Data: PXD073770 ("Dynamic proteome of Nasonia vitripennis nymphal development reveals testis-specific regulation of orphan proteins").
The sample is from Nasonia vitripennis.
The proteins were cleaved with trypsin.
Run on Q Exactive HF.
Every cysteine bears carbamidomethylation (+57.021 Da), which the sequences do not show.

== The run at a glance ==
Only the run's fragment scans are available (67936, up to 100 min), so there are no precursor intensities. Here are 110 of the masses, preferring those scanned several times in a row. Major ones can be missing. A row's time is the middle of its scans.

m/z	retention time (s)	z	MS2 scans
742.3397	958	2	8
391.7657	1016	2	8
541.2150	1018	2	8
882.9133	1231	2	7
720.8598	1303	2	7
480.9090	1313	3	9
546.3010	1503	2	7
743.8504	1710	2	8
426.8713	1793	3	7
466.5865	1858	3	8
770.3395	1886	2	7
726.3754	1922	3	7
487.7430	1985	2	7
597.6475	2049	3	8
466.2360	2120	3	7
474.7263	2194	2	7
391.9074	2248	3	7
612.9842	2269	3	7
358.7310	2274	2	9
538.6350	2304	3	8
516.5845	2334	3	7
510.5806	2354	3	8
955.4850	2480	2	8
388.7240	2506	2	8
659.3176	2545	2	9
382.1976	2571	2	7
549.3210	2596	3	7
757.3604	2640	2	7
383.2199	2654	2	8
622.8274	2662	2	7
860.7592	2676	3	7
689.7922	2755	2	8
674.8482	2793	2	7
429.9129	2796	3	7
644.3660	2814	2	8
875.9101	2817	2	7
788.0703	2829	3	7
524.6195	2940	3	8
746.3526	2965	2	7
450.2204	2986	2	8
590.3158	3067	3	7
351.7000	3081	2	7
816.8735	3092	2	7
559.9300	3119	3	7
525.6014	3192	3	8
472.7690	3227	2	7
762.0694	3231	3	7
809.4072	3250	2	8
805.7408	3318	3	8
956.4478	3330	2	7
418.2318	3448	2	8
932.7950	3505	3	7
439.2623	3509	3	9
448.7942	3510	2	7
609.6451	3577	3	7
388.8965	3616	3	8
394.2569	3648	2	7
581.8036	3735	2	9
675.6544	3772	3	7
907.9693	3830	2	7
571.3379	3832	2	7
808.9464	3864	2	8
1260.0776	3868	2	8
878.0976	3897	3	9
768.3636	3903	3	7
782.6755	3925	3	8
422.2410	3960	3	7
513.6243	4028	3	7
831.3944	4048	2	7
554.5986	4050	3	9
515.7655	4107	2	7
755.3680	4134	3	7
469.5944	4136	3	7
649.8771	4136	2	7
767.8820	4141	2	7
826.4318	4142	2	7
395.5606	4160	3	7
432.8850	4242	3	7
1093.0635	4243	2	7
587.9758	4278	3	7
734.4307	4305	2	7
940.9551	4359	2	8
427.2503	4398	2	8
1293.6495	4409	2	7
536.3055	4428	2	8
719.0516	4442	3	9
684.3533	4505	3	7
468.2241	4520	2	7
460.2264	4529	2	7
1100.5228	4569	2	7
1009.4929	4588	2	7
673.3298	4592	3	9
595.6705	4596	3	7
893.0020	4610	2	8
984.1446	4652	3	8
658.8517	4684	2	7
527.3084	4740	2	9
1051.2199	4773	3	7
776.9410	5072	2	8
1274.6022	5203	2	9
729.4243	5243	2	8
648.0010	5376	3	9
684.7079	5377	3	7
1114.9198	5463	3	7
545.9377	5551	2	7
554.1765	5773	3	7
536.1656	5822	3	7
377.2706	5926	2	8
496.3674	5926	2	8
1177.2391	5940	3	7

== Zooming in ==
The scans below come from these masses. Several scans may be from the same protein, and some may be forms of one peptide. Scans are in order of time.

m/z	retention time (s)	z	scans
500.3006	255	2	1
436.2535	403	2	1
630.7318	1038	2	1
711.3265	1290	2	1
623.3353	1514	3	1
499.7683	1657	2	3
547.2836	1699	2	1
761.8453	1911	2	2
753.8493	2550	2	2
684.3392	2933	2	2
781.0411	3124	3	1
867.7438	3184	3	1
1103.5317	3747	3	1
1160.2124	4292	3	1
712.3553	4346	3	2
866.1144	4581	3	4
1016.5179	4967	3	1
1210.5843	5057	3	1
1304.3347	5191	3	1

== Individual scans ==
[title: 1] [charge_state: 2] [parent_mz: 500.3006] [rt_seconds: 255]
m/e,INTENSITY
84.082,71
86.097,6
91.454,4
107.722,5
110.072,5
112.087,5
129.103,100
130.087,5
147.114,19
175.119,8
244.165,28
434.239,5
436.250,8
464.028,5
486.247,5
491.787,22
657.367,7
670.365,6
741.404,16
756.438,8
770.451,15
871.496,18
Fragment ions: 147.11 [y1 +K] | 244.17 [y2 +P] | 657.37 [y5 +QRE] | 770.45 [y6 +I] | 871.50 [y7 +T] | 436.25 [y7++] | 756.44 [b6] | 129.10 [y1-H2O] | 130.09 [y1-NH3] | 491.79 [precursor-NH3++] | 84.08 [Imm-K-NH3] | 86.10 [Imm-L/I] | 112.09 [Imm-R-NH3]
Candidate: KTIQREPK
Estimated probability: 99%
Other candidates: n/a
Protein: Presequence protease, mitochondrial (A0A7M7PZH9)

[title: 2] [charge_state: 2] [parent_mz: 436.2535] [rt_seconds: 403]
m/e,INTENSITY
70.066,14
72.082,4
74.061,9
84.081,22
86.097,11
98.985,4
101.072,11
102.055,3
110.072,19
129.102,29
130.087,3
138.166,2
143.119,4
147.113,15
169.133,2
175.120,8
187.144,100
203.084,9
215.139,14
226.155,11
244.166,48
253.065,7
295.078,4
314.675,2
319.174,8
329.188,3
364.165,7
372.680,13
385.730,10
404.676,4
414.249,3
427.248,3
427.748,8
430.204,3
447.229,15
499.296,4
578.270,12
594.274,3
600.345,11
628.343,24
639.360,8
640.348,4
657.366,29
Compared with scan 1, this peptide measures about 128.09 Da lighter. The peaks in common include that scan's y1, y2 and y5. Moved by the same mass: scan 1's b6 to 628.34 (b5 here).
Fragment ions: 147.11 [y1 +K] | 244.17 [y2 +P] | 657.37 [y5 +QRE] | 329.19 [y5++] | 385.73 [y6++ +I] | 215.14 [b2 +TI] | 499.30 [b4 +QR] | 628.34 [b5 +E] | 314.68 [b5++] | 129.10 [y1-H2O] | 130.09 [y1-NH3] | 226.16 [y2-H2O] | 639.36 [y5-H2O] | 640.35 [y5-NH3] | 74.06 [a1] | 187.14 [a2] | 600.35 [a5] | 427.25 [precursor-H2O++] | 70.07 [Imm-P] | 84.08 [Imm-K-NH3] | 86.10 [Imm-L/I] | 101.07 [Imm-Q] | 102.06 [Imm-E]
Candidate: TIQREPK
Estimated probability: 99%
Other candidates: n/a
Protein: Presequence protease, mitochondrial (A0A7M7PZH9)

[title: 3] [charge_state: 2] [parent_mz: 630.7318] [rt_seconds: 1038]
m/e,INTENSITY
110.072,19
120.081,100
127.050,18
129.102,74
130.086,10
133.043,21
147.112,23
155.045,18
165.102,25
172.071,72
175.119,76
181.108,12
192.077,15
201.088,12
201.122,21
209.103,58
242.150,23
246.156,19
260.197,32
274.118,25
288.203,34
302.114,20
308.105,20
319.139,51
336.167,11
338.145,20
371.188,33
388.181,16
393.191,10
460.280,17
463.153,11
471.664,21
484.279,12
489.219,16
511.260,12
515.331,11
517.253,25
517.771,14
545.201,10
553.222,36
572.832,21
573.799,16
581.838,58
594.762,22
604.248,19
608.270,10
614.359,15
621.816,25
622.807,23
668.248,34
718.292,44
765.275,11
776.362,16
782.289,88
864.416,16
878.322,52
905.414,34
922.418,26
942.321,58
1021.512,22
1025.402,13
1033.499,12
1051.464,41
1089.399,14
Fragment ions: 175.12 [y1 +R] | 246.16 [y2 +A] | 393.19 [y3 +M[Oxidation]] | 553.22 [y4 +C] | 668.25 [y5 +D] | 782.29 [y6 +N] | 942.32 [y7 +C] | 471.66 [y7++] | 1089.40 [y8 +F] | 545.20 [y8++] | 172.07 [b2 +GN] | 319.14 [b3 +F] | 604.25 [y5-CH4SO] | 718.29 [y6-CH4SO] | 878.32 [y7-CH4SO] | 463.15 [y7-NH3++] | 155.05 [b2-NH3] | 302.11 [b3-NH3] | 120.08 [Imm-F] | 133.04 [Imm-C(cam)]
Candidate: GNFCNDCM[Oxidation]AR
Estimated probability: 99%
Other candidates: n/a
Protein: Uncharacterized protein (100122772, A0A7M7GDH0)

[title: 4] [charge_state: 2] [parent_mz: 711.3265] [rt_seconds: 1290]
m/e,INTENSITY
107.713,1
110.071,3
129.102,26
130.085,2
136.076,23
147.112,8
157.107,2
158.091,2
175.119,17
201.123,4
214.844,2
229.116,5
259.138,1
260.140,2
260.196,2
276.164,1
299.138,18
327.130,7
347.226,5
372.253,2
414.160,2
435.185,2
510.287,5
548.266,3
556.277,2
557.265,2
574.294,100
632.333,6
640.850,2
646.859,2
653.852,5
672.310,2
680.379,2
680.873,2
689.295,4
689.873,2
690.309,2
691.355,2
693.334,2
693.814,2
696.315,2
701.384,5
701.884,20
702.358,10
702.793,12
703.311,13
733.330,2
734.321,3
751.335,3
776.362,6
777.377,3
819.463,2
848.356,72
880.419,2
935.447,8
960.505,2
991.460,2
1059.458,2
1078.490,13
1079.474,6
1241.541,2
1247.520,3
Fragment ions: 175.12 [y1 +R] | 276.16 [y2 +T] | 574.29 [y5 +PNS] | 548.27 [y9++] | 327.13 [b2 +YY] | 414.16 [b3 +S] | 733.33 [b5 +YR] | 848.36 [b6 +D] | 1059.46 [b8 +PN] | 1247.52 [b10 +ST] | 157.11 [y1-H2O] | 158.09 [y1-NH3] | 259.14 [y2-NH3] | 556.28 [y5-H2O] | 557.27 [y5-NH3] | 991.46 [y8-NH3] | 1078.49 [y9-NH3] | 1241.54 [y10-NH3] | 299.14 [a2] | 136.08 [Imm-Y]
Candidate: YYSYRDPNSTR
Estimated probability: 99%
Other candidates: n/a
Protein: Presequence protease, mitochondrial (A0A7M7PZH9)

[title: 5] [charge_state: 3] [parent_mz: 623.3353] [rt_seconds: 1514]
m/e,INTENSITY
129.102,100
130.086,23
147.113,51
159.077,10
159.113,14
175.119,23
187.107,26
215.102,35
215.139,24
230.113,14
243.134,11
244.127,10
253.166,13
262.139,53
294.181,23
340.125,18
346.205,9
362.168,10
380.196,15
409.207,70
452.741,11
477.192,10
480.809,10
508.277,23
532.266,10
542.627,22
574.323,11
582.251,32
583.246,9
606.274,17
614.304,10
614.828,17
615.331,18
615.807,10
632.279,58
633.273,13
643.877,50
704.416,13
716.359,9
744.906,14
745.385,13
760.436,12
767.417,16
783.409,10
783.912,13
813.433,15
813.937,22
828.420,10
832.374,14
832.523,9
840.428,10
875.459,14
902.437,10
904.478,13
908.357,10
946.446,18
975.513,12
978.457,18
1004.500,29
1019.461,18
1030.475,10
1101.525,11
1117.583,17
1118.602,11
Fragment ions: 147.11 [y1 +K] | 294.18 [y2 +F] | 832.52 [y7] | 643.88 [y11++] | 744.91 [y13++ +SD] | 813.43 [y14++ +H] | 542.63 [y14+++] | 243.13 [b2 +IE] | 380.20 [b3 +H] | 582.25 [b5 +SD] | 129.10 [y1-H2O] | 130.09 [y1-NH3] | 215.14 [a2] | 340.13 [internal-HSD] | 813.94 [y14++ isotope]
Candidate: IEHSDPNDKKSPIIFK
Estimated probability: 90%
Other candidates: n/a
Protein: Presequence protease, mitochondrial (A0A7M7PZH9)

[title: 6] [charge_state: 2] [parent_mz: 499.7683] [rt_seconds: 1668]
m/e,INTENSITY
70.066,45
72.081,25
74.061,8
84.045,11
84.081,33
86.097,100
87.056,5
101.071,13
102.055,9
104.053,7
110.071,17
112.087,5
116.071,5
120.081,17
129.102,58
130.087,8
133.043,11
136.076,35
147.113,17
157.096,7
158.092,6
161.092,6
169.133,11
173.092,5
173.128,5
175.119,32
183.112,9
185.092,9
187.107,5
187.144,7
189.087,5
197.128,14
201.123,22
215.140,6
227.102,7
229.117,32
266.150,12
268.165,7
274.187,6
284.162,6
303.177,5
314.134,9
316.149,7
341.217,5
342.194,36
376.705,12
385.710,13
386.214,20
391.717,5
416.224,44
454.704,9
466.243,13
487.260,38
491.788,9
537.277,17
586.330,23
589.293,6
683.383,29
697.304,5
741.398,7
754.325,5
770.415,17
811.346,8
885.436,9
Fragment ions: 175.12 [y1 +R] | 416.22 [y4 +PGS] | 487.26 [y5 +A] | 586.33 [y6 +V] | 683.38 [y7 +P] | 342.19 [y7++] | 770.42 [y8 +S] | 385.71 [y8++] | 885.44 [y9 +D] | 229.12 [b2 +ID] | 316.15 [b3 +S] | 158.09 [y1-NH3] | 376.71 [y8-H2O++] | 201.12 [a2] | 157.10 [internal-SP-CO] | 169.13 [internal-PV-CO] | 185.09 [internal-SP] | 197.13 [internal-PV] | 266.15 [internal-SPV-H2O] | 268.17 [internal-PVA] | 284.16 [internal-SPV] | 70.07 [Imm-P] | 72.08 [Imm-V] | 86.10 [Imm-L/I] | 112.09 [Imm-R-NH3]
Candidate: IDSPVAPGSR
Estimated probability: 99%
Other candidates: n/a
Protein: Presequence protease, mitochondrial (A0A7M7PZH9)
Looks chimeric with: KFPESPGGCAYQR, 3+, precursor 499.57. Ions: 303.18 [y2] | 466.24 [y3] | 537.28 [y4] | 589.29 [b5] | 697.30 [y5] | 754.33 [y6] | 811.35 [y7]

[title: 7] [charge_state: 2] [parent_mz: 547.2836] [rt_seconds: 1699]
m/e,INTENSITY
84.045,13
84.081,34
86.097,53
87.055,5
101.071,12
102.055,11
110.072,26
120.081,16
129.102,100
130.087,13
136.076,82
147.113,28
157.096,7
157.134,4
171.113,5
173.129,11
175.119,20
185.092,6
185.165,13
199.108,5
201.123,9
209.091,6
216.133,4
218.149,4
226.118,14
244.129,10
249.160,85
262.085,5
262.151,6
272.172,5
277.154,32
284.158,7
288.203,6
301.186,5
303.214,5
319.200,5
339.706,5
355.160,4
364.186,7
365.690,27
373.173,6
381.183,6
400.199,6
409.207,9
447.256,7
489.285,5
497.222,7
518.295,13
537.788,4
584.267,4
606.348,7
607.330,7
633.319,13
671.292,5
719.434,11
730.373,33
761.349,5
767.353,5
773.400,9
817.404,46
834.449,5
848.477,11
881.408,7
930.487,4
Fragment ions: 147.11 [y1 +K] | 447.26 [y4 +SNV] | 518.30 [y5 +A] | 633.32 [y6 +D] | 730.37 [y7 +P] | 365.69 [y7++] | 817.40 [y8 +S] | 409.21 [y8++] | 930.49 [y9 +L] | 277.15 [b2 +YL] | 364.19 [b3 +S] | 129.10 [y1-H2O] | 130.09 [y1-NH3] | 400.20 [y8-H2O++] | 249.16 [a2] | 157.10 [internal-SP-CO] | 173.13 [internal-LS-CO] | 185.09 [internal-SP] | 201.12 [internal-LS] | 584.27 [internal-PDASNV] | 84.08 [Imm-K-NH3] | 86.10 [Imm-L/I] | 87.06 [Imm-N] | 136.08 [Imm-Y]
Candidate: YLSPDASNVK
Estimated probability: 90%
Other candidates: n/a
Protein: Presequence protease, mitochondrial (A0A7M7PZH9)

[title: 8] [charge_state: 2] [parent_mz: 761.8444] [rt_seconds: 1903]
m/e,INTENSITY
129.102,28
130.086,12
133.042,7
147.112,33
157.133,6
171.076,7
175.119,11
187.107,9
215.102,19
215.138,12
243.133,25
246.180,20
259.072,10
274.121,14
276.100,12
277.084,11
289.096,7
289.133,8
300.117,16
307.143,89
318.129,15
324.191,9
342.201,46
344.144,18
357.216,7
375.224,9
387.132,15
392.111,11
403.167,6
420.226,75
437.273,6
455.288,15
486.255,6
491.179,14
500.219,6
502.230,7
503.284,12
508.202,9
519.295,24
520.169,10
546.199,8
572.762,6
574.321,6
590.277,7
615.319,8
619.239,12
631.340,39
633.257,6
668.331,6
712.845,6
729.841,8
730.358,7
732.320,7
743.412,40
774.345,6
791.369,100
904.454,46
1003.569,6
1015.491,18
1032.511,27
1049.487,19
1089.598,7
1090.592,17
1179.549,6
Fragment ions: 147.11 [y1 +K] | 246.18 [y2 +V] | 375.22 [y3 +E] | 503.28 [y4 +Q] | 574.32 [y5 +A] | 631.34 [y6 +G] | 791.37 [y7 +C] | 904.45 [y8 +I] | 1032.51 [y9 +Q] | 1179.55 [y10 +M[Oxidation]] | 590.28 [y10++] | 215.10 [b2 +VD] | 344.14 [b3 +E] | 491.18 [b4 +M[Oxidation]] | 619.24 [b5 +Q] | 732.32 [b6 +I] | 129.10 [y1-H2O] | 130.09 [y1-NH3] | 357.22 [y3-H2O] | 486.26 [y4-NH3] | 774.35 [y7-NH3] | 1015.49 [y9-NH3] | 187.11 [a2] | 289.10 [internal-CGA] | 392.11 [internal-DEM[Oxidation]] | 520.17 [internal-DEM[Oxidation]Q] | 133.04 [Imm-C(cam)]
Candidate: VDEM[Oxidation]QICGAQEVK
Estimated probability: 99%
Other candidates: n/a
Protein: Uncharacterized protein (100122772, A0A7M7GDH0)

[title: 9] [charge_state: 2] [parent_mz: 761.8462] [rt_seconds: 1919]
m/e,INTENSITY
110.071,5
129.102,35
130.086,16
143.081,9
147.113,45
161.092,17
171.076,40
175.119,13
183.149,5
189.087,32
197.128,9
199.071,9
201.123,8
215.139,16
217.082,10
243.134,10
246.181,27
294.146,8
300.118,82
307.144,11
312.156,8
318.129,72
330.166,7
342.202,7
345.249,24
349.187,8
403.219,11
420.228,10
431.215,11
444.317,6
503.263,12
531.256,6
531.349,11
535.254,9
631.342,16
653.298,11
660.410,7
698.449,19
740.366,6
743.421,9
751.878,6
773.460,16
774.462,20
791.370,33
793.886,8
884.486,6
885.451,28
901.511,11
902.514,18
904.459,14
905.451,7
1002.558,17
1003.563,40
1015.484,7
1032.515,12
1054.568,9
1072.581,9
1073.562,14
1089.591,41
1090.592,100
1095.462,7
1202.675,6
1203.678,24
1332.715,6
Same precursor as scan 8 and at about the same time. Recurring here: scan 8's y1, y2, y6, y7, y8 and y9.
Fragment ions: 147.11 [y1 +K] | 246.18 [y2 +V] | 631.34 [y6] | 791.37 [y7 +C] | 904.46 [y8 +I] | 1032.52 [y9 +Q] | 129.10 [y1-H2O] | 130.09 [y1-NH3] | 1015.48 [y9-NH3]
Candidate: VDEM[Oxidation]QICGAQEVK
Estimated probability: 99%
Other candidates: n/a
Protein: Uncharacterized protein (100122772, A0A7M7GDH0)
Looks chimeric with: TSEISTQNQSVVVK, 2+, precursor 760.41. Ions: 189.09 [b2] | 318.13 [b3] | 345.25 [y3] | 431.22 [b4] | 444.32 [y4] | 531.35 [y5] | 901.51 [y8] | 1002.56 [y9] | 1089.59 [y10] | 1202.68 [y11]

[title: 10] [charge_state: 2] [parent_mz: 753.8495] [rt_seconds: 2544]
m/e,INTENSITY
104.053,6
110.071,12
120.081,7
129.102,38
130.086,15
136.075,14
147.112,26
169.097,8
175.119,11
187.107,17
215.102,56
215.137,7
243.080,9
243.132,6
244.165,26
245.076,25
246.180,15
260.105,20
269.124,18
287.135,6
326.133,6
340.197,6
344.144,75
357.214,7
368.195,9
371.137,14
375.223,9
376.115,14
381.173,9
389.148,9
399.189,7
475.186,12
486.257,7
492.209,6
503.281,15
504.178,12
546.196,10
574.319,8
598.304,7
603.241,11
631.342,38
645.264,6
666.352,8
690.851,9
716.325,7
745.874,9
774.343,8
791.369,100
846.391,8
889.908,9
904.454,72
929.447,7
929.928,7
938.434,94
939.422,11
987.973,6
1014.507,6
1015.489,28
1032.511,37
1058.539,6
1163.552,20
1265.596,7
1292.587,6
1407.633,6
Relative to scan 8, the neutral mass is about 15.99 Da lighter. Shared peaks include scan 8's y2, y3, y4, y5, y6, y7, y8 and y9. Shifted by that mass: that scan's b4 to 475.19, b5 to 603.24, b6 to 716.33, y10 to 1163.55.
Fragment ions: 147.11 [y1 +K] | 246.18 [y2 +V] | 375.22 [y3 +E] | 503.28 [y4 +Q] | 574.32 [y5 +A] | 631.34 [y6 +G] | 791.37 [y7 +C] | 904.45 [y8 +I] | 1032.51 [y9 +Q] | 1163.55 [y10 +M] | 1292.59 [y11 +E] | 1407.63 [y12 +D] | 215.10 [b2 +VD] | 344.14 [b3 +E] | 475.19 [b4 +M] | 603.24 [b5 +Q] | 716.33 [b6 +I] | 129.10 [y1-H2O] | 130.09 [y1-NH3] | 357.21 [y3-H2O] | 486.26 [y4-NH3] | 774.34 [y7-NH3] | 1014.51 [y9-H2O] | 1015.49 [y9-NH3] | 326.13 [b3-H2O] | 187.11 [a2] | 245.08 [internal-DE] | 260.11 [internal-MQ] | 371.14 [internal-EMQ-H2O] | 376.12 [internal-DEM] | 389.15 [internal-EMQ] | 504.18 [internal-DEMQ] | 104.05 [Imm-M]
Candidate: VDEMQICGAQEVK
Estimated probability: 99%
Other candidates: n/a
Protein: Uncharacterized protein (100122772, A0A7M7GDH0)

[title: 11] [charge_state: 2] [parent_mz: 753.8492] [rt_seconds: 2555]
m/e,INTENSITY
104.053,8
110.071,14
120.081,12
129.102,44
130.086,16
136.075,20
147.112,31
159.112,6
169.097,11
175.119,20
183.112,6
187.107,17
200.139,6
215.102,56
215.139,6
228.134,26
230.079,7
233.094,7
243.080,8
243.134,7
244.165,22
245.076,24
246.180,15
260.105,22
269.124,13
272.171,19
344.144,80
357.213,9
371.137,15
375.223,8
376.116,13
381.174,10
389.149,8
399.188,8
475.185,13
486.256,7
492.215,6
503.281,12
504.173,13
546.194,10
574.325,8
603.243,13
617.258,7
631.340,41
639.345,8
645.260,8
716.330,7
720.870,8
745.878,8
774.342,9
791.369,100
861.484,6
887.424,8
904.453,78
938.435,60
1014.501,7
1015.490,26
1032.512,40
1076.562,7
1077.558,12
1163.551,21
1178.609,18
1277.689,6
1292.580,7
The same precursor as scan 10 and at about the same time. Recurring here: scan 10's y2, y3, y4, y6, y7, y8, y9 and y10.
Fragment ions: 147.11 [y1 +K] | 246.18 [y2 +V] | 375.22 [y3 +E] | 503.28 [y4 +Q] | 631.34 [y6 +GA] | 791.37 [y7 +C] | 904.45 [y8 +I] | 1032.51 [y9 +Q] | 1163.55 [y10 +M] | 215.10 [b2 +VD] | 344.14 [b3 +E] | 475.19 [b4 +M] | 603.24 [b5 +Q] | 716.33 [b6 +I] | 129.10 [y1-H2O] | 130.09 [y1-NH3] | 357.21 [y3-H2O] | 486.26 [y4-NH3] | 774.34 [y7-NH3] | 887.42 [y8-NH3] | 1014.50 [y9-H2O] | 1015.49 [y9-NH3] | 187.11 [a2] | 245.08 [internal-DE] | 260.11 [internal-MQ] | 371.14 [internal-EMQ-H2O] | 376.12 [internal-DEM] | 389.15 [internal-EMQ] | 504.17 [internal-DEMQ] | 104.05 [Imm-M]
Candidate: VDEMQICGAQEVK
Estimated probability: 99%
Other candidates: n/a
Protein: Uncharacterized protein (100122772, A0A7M7GDH0)

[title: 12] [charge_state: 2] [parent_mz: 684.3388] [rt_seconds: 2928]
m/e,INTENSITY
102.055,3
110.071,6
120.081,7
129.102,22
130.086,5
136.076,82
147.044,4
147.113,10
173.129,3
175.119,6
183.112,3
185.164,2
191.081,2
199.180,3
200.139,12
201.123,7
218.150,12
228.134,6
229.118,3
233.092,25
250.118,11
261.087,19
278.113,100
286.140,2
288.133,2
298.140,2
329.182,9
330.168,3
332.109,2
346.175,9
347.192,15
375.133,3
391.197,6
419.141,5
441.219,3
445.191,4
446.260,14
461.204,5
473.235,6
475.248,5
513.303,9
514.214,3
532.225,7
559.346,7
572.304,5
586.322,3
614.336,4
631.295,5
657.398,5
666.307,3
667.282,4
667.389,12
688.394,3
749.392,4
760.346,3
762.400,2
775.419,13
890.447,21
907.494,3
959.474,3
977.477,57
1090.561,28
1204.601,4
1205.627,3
Fragment ions: 147.11 [y1 +K] | 218.15 [y2 +A] | 347.19 [y3 +E] | 446.26 [y4 +V] | 559.35 [y5 +I] | 775.42 [y7 +SE] | 890.45 [y8 +D] | 977.48 [y9 +S] | 1090.56 [y10 +I] | 1204.60 [y11 +N] | 278.11 [b2 +YN] | 391.20 [b3 +I] | 129.10 [y1-H2O] | 130.09 [y1-NH3] | 200.14 [y2-H2O] | 201.12 [y2-NH3] | 329.18 [y3-H2O] | 330.17 [y3-NH3] | 959.47 [y9-H2O] | 261.09 [b2-NH3] | 461.20 [b4-NH3] | 250.12 [a2] | 228.13 [internal-NI] | 229.12 [internal-VE] | 332.11 [internal-DSE] | 419.14 [internal-SDSE] | 445.19 [internal-DSEI] | 102.06 [Imm-E] | 136.08 [Imm-Y]
Candidate: YNISDSEIVEAK
Estimated probability: 99%
Other candidates: n/a
Protein: Presequence protease, mitochondrial (A0A7M7PZH9)

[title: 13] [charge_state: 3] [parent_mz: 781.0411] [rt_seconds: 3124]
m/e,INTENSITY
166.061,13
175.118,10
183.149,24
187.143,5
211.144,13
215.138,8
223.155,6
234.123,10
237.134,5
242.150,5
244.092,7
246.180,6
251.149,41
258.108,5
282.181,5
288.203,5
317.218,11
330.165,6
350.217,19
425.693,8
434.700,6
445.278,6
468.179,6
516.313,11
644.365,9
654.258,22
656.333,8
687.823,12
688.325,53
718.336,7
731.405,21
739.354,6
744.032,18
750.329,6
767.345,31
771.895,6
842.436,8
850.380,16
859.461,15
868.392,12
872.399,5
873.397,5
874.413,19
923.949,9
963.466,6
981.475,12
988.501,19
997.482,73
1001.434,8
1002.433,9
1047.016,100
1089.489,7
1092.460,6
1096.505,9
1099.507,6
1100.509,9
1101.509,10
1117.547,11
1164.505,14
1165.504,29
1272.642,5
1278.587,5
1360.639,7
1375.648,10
Fragment ions: 246.18 [y2 +VK] | 317.22 [y3 +A] | 445.28 [y4 +Q] | 516.31 [y5 +A] | 644.37 [y6 +Q] | 731.41 [y7 +S] | 859.46 [y8 +Q] | 988.50 [y9 +E] | 1117.55 [y10 +E] | 1360.64 [y12 +DQ] | 468.18 [b4] | 654.26 [b5 +W] | 767.35 [b6 +I] | 868.39 [b7 +T] | 434.70 [b7++] | 981.48 [b8 +L] | 1096.51 [b9 +D] | 842.44 [y8-NH3] | 1100.51 [y10-NH3] | 850.38 [b7-H2O] | 425.69 [b7-H2O++] | 963.47 [b8-H2O] | 1089.49 [b19-NH3++] | 739.35 [a6] | 330.17 [internal-TLD] | 1101.51 [y10-NH3 isotope]
Candidate: HSENWITLDQEEQSQAQAVK
Estimated probability: 99%
Other candidates: n/a
Protein: Presequence protease, mitochondrial (A0A7M7PZH9)

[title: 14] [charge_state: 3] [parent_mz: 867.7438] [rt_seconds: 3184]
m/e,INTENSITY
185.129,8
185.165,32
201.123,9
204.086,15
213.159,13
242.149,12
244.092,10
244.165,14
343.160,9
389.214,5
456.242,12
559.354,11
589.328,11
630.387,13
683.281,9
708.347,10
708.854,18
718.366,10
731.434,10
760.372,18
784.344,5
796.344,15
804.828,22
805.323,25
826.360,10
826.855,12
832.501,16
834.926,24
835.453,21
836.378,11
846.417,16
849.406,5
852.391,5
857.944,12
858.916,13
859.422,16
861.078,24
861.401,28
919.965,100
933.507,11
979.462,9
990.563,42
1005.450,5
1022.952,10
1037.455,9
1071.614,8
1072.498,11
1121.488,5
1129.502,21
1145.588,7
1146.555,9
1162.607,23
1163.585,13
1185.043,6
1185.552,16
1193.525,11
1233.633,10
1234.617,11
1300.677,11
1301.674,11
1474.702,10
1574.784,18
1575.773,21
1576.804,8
Fragment ions: no ion series assigned
Candidate: unassigned

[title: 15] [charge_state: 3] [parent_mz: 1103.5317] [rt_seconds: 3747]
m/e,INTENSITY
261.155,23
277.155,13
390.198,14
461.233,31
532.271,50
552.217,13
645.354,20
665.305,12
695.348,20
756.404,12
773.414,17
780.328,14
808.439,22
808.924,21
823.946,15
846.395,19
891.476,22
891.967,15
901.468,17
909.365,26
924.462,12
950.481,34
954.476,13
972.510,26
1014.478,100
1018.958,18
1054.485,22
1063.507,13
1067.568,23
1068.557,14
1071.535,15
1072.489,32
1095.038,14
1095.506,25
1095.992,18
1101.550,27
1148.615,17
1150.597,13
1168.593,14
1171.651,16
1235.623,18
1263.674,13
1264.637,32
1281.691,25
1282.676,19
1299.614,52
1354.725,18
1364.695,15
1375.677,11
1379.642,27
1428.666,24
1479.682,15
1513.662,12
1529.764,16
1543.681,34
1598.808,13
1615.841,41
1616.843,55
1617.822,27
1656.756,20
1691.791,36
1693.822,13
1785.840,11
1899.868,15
Fragment ions: 261.16 [y2 +NK] | 390.20 [y3 +E] | 461.23 [y4 +A] | 532.27 [y5 +A] | 645.35 [y6 +I] | 773.41 [y7 +Q] | 901.47 [y8 +Q] | 972.51 [y9 +A] | 1101.55 [y10 +E] | 1379.64 [y12 +DY] | 1691.79 [y15 +PSQ] | 846.40 [y15++] | 277.16 [b2 +YL] | 954.48 [b8] | 1067.57 [b9 +L] | 1281.69 [b11 +TL] | 1529.76 [b13 +TM[Oxidation]] | 1150.60 [b10-H2O] | 1263.67 [b11-H2O] | 1598.81 [b14-H2O] | 1095.51 [b19-NH3++]
Candidate: YLLQNGHQLTLTM[Oxidation]SPSQDYEAQQIAAENK via the M+1 peak
Estimated probability: 99%
Other candidates: n/a
Protein: Presequence protease, mitochondrial (A0A7M7PZH9)

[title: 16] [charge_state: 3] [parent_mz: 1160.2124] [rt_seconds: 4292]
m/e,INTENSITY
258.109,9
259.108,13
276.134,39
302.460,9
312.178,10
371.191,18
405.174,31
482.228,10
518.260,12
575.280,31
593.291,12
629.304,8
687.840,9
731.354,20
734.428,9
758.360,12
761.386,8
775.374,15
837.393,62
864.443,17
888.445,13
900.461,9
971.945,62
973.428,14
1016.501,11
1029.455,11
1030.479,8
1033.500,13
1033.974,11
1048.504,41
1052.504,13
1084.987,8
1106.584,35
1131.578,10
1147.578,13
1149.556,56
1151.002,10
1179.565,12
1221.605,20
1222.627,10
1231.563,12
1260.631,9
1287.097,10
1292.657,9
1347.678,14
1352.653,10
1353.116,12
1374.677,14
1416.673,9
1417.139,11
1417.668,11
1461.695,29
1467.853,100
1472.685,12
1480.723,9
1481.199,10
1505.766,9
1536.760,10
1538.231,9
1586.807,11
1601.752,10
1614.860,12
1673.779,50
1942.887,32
Fragment ions: 312.18 [y2 +HR] | 593.29 [y5 +GSH] | 864.44 [y8 +GTL] | 1052.50 [y10 +GM] | 1149.56 [y11 +P] | 575.28 [y11++] | 1374.68 [y13 +PQ] | 687.84 [y13++] | 1461.70 [y14 +S] | 731.35 [y14++] | 1673.78 [y16 +PD] | 837.39 [y16++] | 1942.89 [y19 +PGD] | 971.95 [y19++] | 1029.46 [y20++ +D] | 1231.56 [y23++ +YLQ] | 1601.75 [y29++] | 276.13 [b2 +FQ] | 405.17 [b3 +E] | 518.26 [b4 +L] | 888.45 [b7 +QEL] | 1016.50 [b8 +Q] | 1179.57 [b9 +Y] | 1292.66 [b10 +L] | 1084.99 [y21-NH3++] | 259.11 [b2-NH3] | 258.11 [internal-QE] | 371.19 [internal-QEL]
Candidate: FQELQELQYLQDPGDPDSPQPGMGTLGSHHR via the M+1 peak
Estimated probability: 99%
Other candidates: n/a
Protein: Uncharacterized protein (100122772, A0A7M7GDH0)

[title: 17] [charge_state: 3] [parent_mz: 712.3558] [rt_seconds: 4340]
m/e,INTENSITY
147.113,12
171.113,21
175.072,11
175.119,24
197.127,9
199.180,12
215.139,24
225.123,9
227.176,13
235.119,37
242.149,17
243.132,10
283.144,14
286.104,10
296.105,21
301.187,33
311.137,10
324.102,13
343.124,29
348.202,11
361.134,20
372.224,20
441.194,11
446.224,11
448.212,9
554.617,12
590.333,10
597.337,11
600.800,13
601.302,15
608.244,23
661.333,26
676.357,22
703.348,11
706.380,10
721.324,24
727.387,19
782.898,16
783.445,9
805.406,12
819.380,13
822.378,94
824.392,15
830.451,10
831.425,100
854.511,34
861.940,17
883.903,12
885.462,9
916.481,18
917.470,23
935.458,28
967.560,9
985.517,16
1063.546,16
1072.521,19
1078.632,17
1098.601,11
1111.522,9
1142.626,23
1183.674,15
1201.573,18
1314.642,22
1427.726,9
Fragment ions: 175.12 [y1 +R] | 448.21 [y4 +GSE] | 608.24 [y5 +C] | 721.32 [y6 +L] | 822.38 [y7 +T] | 935.46 [y8 +I] | 1072.52 [y9 +H] | 1201.57 [y10 +E] | 1314.64 [y11 +L] | 1427.73 [y12 +I] | 782.90 [y13++ +H] | 831.43 [y14++ +P] | 916.48 [y16++ +GL] | 361.13 [b4] | 1063.55 [b10] | 600.80 [b11++ +H] | 286.10 [b3-H2O] | 343.12 [b4-H2O] | 175.07 [a2] | 171.11 [internal-GL] | 197.13 [internal-IT-H2O] | 199.18 [internal-IL-CO] | 215.14 [internal-IT] | 225.12 [internal-LE-H2O] | 227.18 [internal-IL] | 235.12 [internal-PH] | 243.13 [internal-LE] | 348.20 [internal-LPH] | 590.33 [internal-PHILE] | 727.39 [internal-PHILEH] | 601.30 [b11++ isotope]
Candidate: DSTGLPHILEHITLCGSER
Estimated probability: 99%
Other candidates: n/a
Protein: Presequence protease, mitochondrial (A0A7M7PZH9)

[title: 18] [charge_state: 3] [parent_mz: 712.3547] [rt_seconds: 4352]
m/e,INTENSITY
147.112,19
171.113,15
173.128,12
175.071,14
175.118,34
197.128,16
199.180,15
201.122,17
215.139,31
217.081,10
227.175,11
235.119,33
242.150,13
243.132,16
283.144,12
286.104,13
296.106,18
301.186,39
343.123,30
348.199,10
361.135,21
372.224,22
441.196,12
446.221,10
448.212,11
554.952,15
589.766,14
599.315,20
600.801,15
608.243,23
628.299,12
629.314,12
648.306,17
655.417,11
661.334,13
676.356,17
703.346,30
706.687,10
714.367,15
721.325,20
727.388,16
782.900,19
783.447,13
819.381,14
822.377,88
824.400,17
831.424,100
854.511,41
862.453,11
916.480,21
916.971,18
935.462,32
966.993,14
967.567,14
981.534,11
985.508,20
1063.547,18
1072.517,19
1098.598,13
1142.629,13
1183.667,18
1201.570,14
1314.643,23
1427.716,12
The same precursor as scan 17 and at about the same time. Recurring here: scan 17's y8, y9, y10, y11, y12, y13++, y14++ and y16++.
Fragment ions: 175.12 [y1 +R] | 448.21 [y4 +GSE] | 608.24 [y5 +C] | 721.33 [y6 +L] | 822.38 [y7 +T] | 935.46 [y8 +I] | 1072.52 [y9 +H] | 1201.57 [y10 +E] | 1314.64 [y11 +L] | 1427.72 [y12 +I] | 714.37 [y12++] | 782.90 [y13++ +H] | 831.42 [y14++ +P] | 916.48 [y16++ +GL] | 966.99 [y17++ +T] | 361.14 [b4] | 1063.55 [b10] | 600.80 [b11++ +H] | 286.10 [b3-H2O] | 343.12 [b4-H2O] | 175.07 [a2] | 706.69 [precursor-NH3+++] | 171.11 [internal-GL] | 197.13 [internal-IT-H2O] | 199.18 [internal-IL-CO] | 215.14 [internal-IT] | 217.08 [internal-SE] | 227.18 [internal-IL] | 235.12 [internal-PH] | 243.13 [internal-LE] | 727.39 [internal-PHILEH]
Candidate: DSTGLPHILEHITLCGSER
Estimated probability: 99%
Other candidates: n/a
Protein: Presequence protease, mitochondrial (A0A7M7PZH9)

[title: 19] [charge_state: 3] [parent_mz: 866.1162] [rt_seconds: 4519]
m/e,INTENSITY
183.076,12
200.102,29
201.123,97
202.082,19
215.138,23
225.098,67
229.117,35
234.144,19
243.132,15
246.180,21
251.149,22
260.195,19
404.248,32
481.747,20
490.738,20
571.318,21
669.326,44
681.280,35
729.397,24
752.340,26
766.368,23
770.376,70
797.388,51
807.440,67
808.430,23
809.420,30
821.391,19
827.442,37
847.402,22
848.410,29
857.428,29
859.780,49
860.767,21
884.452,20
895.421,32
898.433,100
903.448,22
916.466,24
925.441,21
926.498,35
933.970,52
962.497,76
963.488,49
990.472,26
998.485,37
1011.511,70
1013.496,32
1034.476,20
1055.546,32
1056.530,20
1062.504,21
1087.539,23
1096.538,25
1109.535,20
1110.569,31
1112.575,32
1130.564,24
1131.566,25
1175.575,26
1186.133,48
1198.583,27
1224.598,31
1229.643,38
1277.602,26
Fragment ions: 246.18 [y2 +VK] | 404.25 [y4 +SA] | 1112.58 [y20++] | 1186.13 [y21++ +F] | 1229.64 [y22++ +S] | 225.10 [b2 +HS] | 884.45 [b15++] | 933.97 [b16++ +V] | 1096.54 [b19++ +PLD] | 1175.58 [b21++ +SA] | 925.44 [b16-NH3++] | 1087.54 [b19-H2O++] | 1131.57 [b20-NH3++] | 859.78 [precursor-H2O+++]
Candidate: HSFNNDIAIIELDREVPLDSAVK via the M+1 peak
Estimated probability: 30%
Other candidates: n/a
Protein: Peptidase S1 domain-containing protein (100117026, A0A7M7TDN0), if the peptide is right

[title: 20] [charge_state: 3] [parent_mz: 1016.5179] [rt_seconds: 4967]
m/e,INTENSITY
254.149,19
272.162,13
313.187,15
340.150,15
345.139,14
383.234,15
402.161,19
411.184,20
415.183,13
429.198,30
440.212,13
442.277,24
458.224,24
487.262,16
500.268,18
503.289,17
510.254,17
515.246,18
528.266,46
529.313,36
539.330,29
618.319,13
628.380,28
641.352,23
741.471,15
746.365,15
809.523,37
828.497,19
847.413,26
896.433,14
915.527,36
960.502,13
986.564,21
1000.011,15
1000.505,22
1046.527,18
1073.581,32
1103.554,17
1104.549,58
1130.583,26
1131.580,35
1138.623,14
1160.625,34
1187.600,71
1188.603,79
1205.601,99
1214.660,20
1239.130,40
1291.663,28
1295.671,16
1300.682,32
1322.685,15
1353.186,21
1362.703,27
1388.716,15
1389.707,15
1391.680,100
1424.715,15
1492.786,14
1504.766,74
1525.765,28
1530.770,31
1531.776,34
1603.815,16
Fragment ions: 442.28 [y4] | 529.31 [y5 +S] | 628.38 [y6 +V] | 741.47 [y7 +L] | 828.50 [y8 +S] | 915.53 [y9 +S] | 986.56 [y10 +A] | 1073.58 [y11 +S] | 1160.63 [y12 +S] | 1291.66 [y13 +M] | 1362.70 [y14 +A] | 1525.77 [y15 +Y] | 1046.53 [y21++] | 1131.58 [y23++ +GI] | 1188.60 [y24++ +N] | 1239.13 [y25++ +T] | 1295.67 [y26++ +L] | 1353.19 [y27++ +D] | 1388.72 [y28++ +A] | 272.16 [b3 +ISA] | 458.22 [b5 +AD] | 254.15 [b3-H2O] | 440.21 [b5-H2O] | 1391.68 [b15-H2O] | 1504.77 [b16-H2O] | 345.14 [internal-SAAD]
Candidate: ISAADLTNGITSAGHLYAMSSASSLVSPVAR
Estimated probability: 99%
Other candidates: n/a
Protein: Presequence protease, mitochondrial (A0A7M7PZH9)

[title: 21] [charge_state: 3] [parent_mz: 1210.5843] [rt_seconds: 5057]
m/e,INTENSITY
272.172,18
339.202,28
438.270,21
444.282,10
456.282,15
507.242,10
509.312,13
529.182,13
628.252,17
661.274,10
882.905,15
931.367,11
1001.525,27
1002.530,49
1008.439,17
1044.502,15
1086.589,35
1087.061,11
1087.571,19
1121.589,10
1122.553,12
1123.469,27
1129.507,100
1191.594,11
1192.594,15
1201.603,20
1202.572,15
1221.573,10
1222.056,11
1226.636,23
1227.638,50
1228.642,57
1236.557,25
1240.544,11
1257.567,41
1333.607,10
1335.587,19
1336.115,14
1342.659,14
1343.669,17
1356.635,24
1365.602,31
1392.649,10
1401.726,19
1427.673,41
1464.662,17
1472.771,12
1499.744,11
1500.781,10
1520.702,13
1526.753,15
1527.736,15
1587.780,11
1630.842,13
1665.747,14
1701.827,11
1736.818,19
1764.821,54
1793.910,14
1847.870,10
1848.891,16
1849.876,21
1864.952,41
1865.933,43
Fragment ions: 661.27 [y4] | 1129.51 [y9] | 1257.57 [y10 +Q] | 1356.64 [y11 +V] | 1427.67 [y12 +A] | 1526.75 [y13 +V] | 1864.95 [y16 +PLQ] | 1008.44 [b8] | 1123.47 [b9 +D] | 1236.56 [b10 +I] | 1365.60 [b11 +E] | 1464.66 [b12 +V] | 1665.75 [b14 +SN] | 1764.82 [b15 +V] | 882.91 [b15++] | 1240.54 [y10-NH3] | 1736.82 [a15] | 339.20 [internal-PLQ] | 438.27 [internal-VPLQ] | 509.31 [internal-PLQVA]
Candidate: DVDRYDMIDIEVSNVPLQVAVQPTNGVCYYR via the M+1 peak
Estimated probability: 80%
Other candidates: DVDRYDMIDIEVSNVPLQ[Deamidated]VAVQPTNGVCYYR (confidence 10%)
Either deamidation, or the instrument picked a heavier isotope.
Protein: Presequence protease, mitochondrial (A0A7M7PZH9)

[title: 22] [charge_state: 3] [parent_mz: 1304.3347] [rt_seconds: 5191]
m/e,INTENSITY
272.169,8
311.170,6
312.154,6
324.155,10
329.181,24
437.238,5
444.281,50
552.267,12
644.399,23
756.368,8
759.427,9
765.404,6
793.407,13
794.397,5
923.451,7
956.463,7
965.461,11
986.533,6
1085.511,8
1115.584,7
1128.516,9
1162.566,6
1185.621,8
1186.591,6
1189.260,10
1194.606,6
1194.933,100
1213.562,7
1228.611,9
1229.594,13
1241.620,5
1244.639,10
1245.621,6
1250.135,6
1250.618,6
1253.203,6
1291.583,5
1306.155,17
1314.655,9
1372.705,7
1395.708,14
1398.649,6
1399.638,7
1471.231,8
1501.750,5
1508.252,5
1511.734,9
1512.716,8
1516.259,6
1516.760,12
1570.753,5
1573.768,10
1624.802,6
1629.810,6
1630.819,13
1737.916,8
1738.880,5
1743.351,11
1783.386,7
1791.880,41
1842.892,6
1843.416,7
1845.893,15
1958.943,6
Fragment ions: 444.28 [y4] | 644.40 [y6 +SL] | 759.43 [y7 +D] | 986.53 [y9 +NI] | 1115.58 [y10 +E] | 1244.64 [y11 +E] | 1372.71 [y12 +K] | 1501.75 [y13 +E] | 1629.81 [y14 +Q] | 1845.89 [y16 +SE] | 923.45 [y16++] | 1958.94 [y17 +L] | 1185.62 [y21++] | 1395.71 [y24++ +YEQ] | 1516.26 [y26++ +QI] | 1573.77 [y27++ +D] | 1743.35 [y30++ +PEL] | 1791.88 [y31++ +P] | 1194.93 [y31+++] | 1228.61 [y32+++ +T] | 329.18 [b3 +NLT] | 765.40 [b7] | 1783.39 [y31-NH3++] | 311.17 [b3-H2O] | 312.15 [b3-NH3] | 1511.73 [b26-NH3++] | 437.24 [internal-PPEL] | 1516.76 [y26++ isotope]
Candidate: NLTPPELDQIYEQGQILLSEQEKEENIDSLPSLK
Estimated probability: 90%
Other candidates: n/a
Protein: Presequence protease, mitochondrial (A0A7M7PZH9)

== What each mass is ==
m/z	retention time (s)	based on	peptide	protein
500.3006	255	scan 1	KTIQREPK	Presequence protease, mitochondrial (A0A7M7PZH9)
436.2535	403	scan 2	TIQREPK	Presequence protease, mitochondrial (A0A7M7PZH9)
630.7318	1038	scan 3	GNFCNDCM[Oxidation]AR	Uncharacterized protein (A0A7M7GDH0)
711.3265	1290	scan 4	YYSYRDPNSTR	Presequence protease, mitochondrial (A0A7M7PZH9)
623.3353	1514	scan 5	IEHSDPNDKKSPIIFK	Presequence protease, mitochondrial (A0A7M7PZH9)
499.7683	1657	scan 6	IDSPVAPGSR	Presequence protease, mitochondrial (A0A7M7PZH9)
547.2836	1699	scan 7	YLSPDASNVK	Presequence protease, mitochondrial (A0A7M7PZH9)
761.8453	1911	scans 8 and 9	VDEM[Oxidation]QICGAQEVK	Uncharacterized protein (A0A7M7GDH0)
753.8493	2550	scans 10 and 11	VDEMQICGAQEVK	Uncharacterized protein (A0A7M7GDH0)
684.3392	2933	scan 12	YNISDSEIVEAK	Presequence protease, mitochondrial (A0A7M7PZH9)
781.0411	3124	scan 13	HSENWITLDQEEQSQAQAVK	Presequence protease, mitochondrial (A0A7M7PZH9)
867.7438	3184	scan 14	unknown	-
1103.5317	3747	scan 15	YLLQNGHQLTLTM[Oxidation]SPSQDYEAQQIAAENK via the M+1 peak	Presequence protease, mitochondrial (A0A7M7PZH9)
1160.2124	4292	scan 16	FQELQELQYLQDPGDPDSPQPGMGTLGSHHR via the M+1 peak	Uncharacterized protein (A0A7M7GDH0)
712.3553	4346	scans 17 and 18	DSTGLPHILEHITLCGSER	Presequence protease, mitochondrial (A0A7M7PZH9)
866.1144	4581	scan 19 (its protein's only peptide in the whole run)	HSFNNDIAIIELDREVPLDSAVK via the M+1 peak (only a guess)	Peptidase S1 domain-containing protein (A0A7M7TDN0), if the peptide is right (rests on one peptide)
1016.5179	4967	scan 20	ISAADLTNGITSAGHLYAMSSASSLVSPVAR	Presequence protease, mitochondrial (A0A7M7PZH9)
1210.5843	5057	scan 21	DVDRYDMIDIEVSNVPLQVAVQPTNGVCYYR via the M+1 peak (uncertain)	Presequence protease, mitochondrial (A0A7M7PZH9)
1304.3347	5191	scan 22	NLTPPELDQIYEQGQILLSEQEKEENIDSLPSLK	Presequence protease, mitochondrial (A0A7M7PZH9)

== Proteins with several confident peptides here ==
- Scans 1, 2, 4, 5, 6, 7, 12, 13, 15, 17, 18, 20, 21 and 22: 13 peptides of Presequence protease, mitochondrial (A0A7M7PZH9). These scans cover residues 108-126, 194-209, 487-494, 503-531, 539-572, 579-609, 715-745, 902-912, 927-938, 945-954, 990-999 and 1016-1035 of its 1035 residues.
- Scans 3, 8, 9, 10, 11 and 16: 3 peptides of Uncharacterized protein (100122772, A0A7M7GDH0). These scans cover residues 2-11, 168-180 and 228-258 of its 263 residues.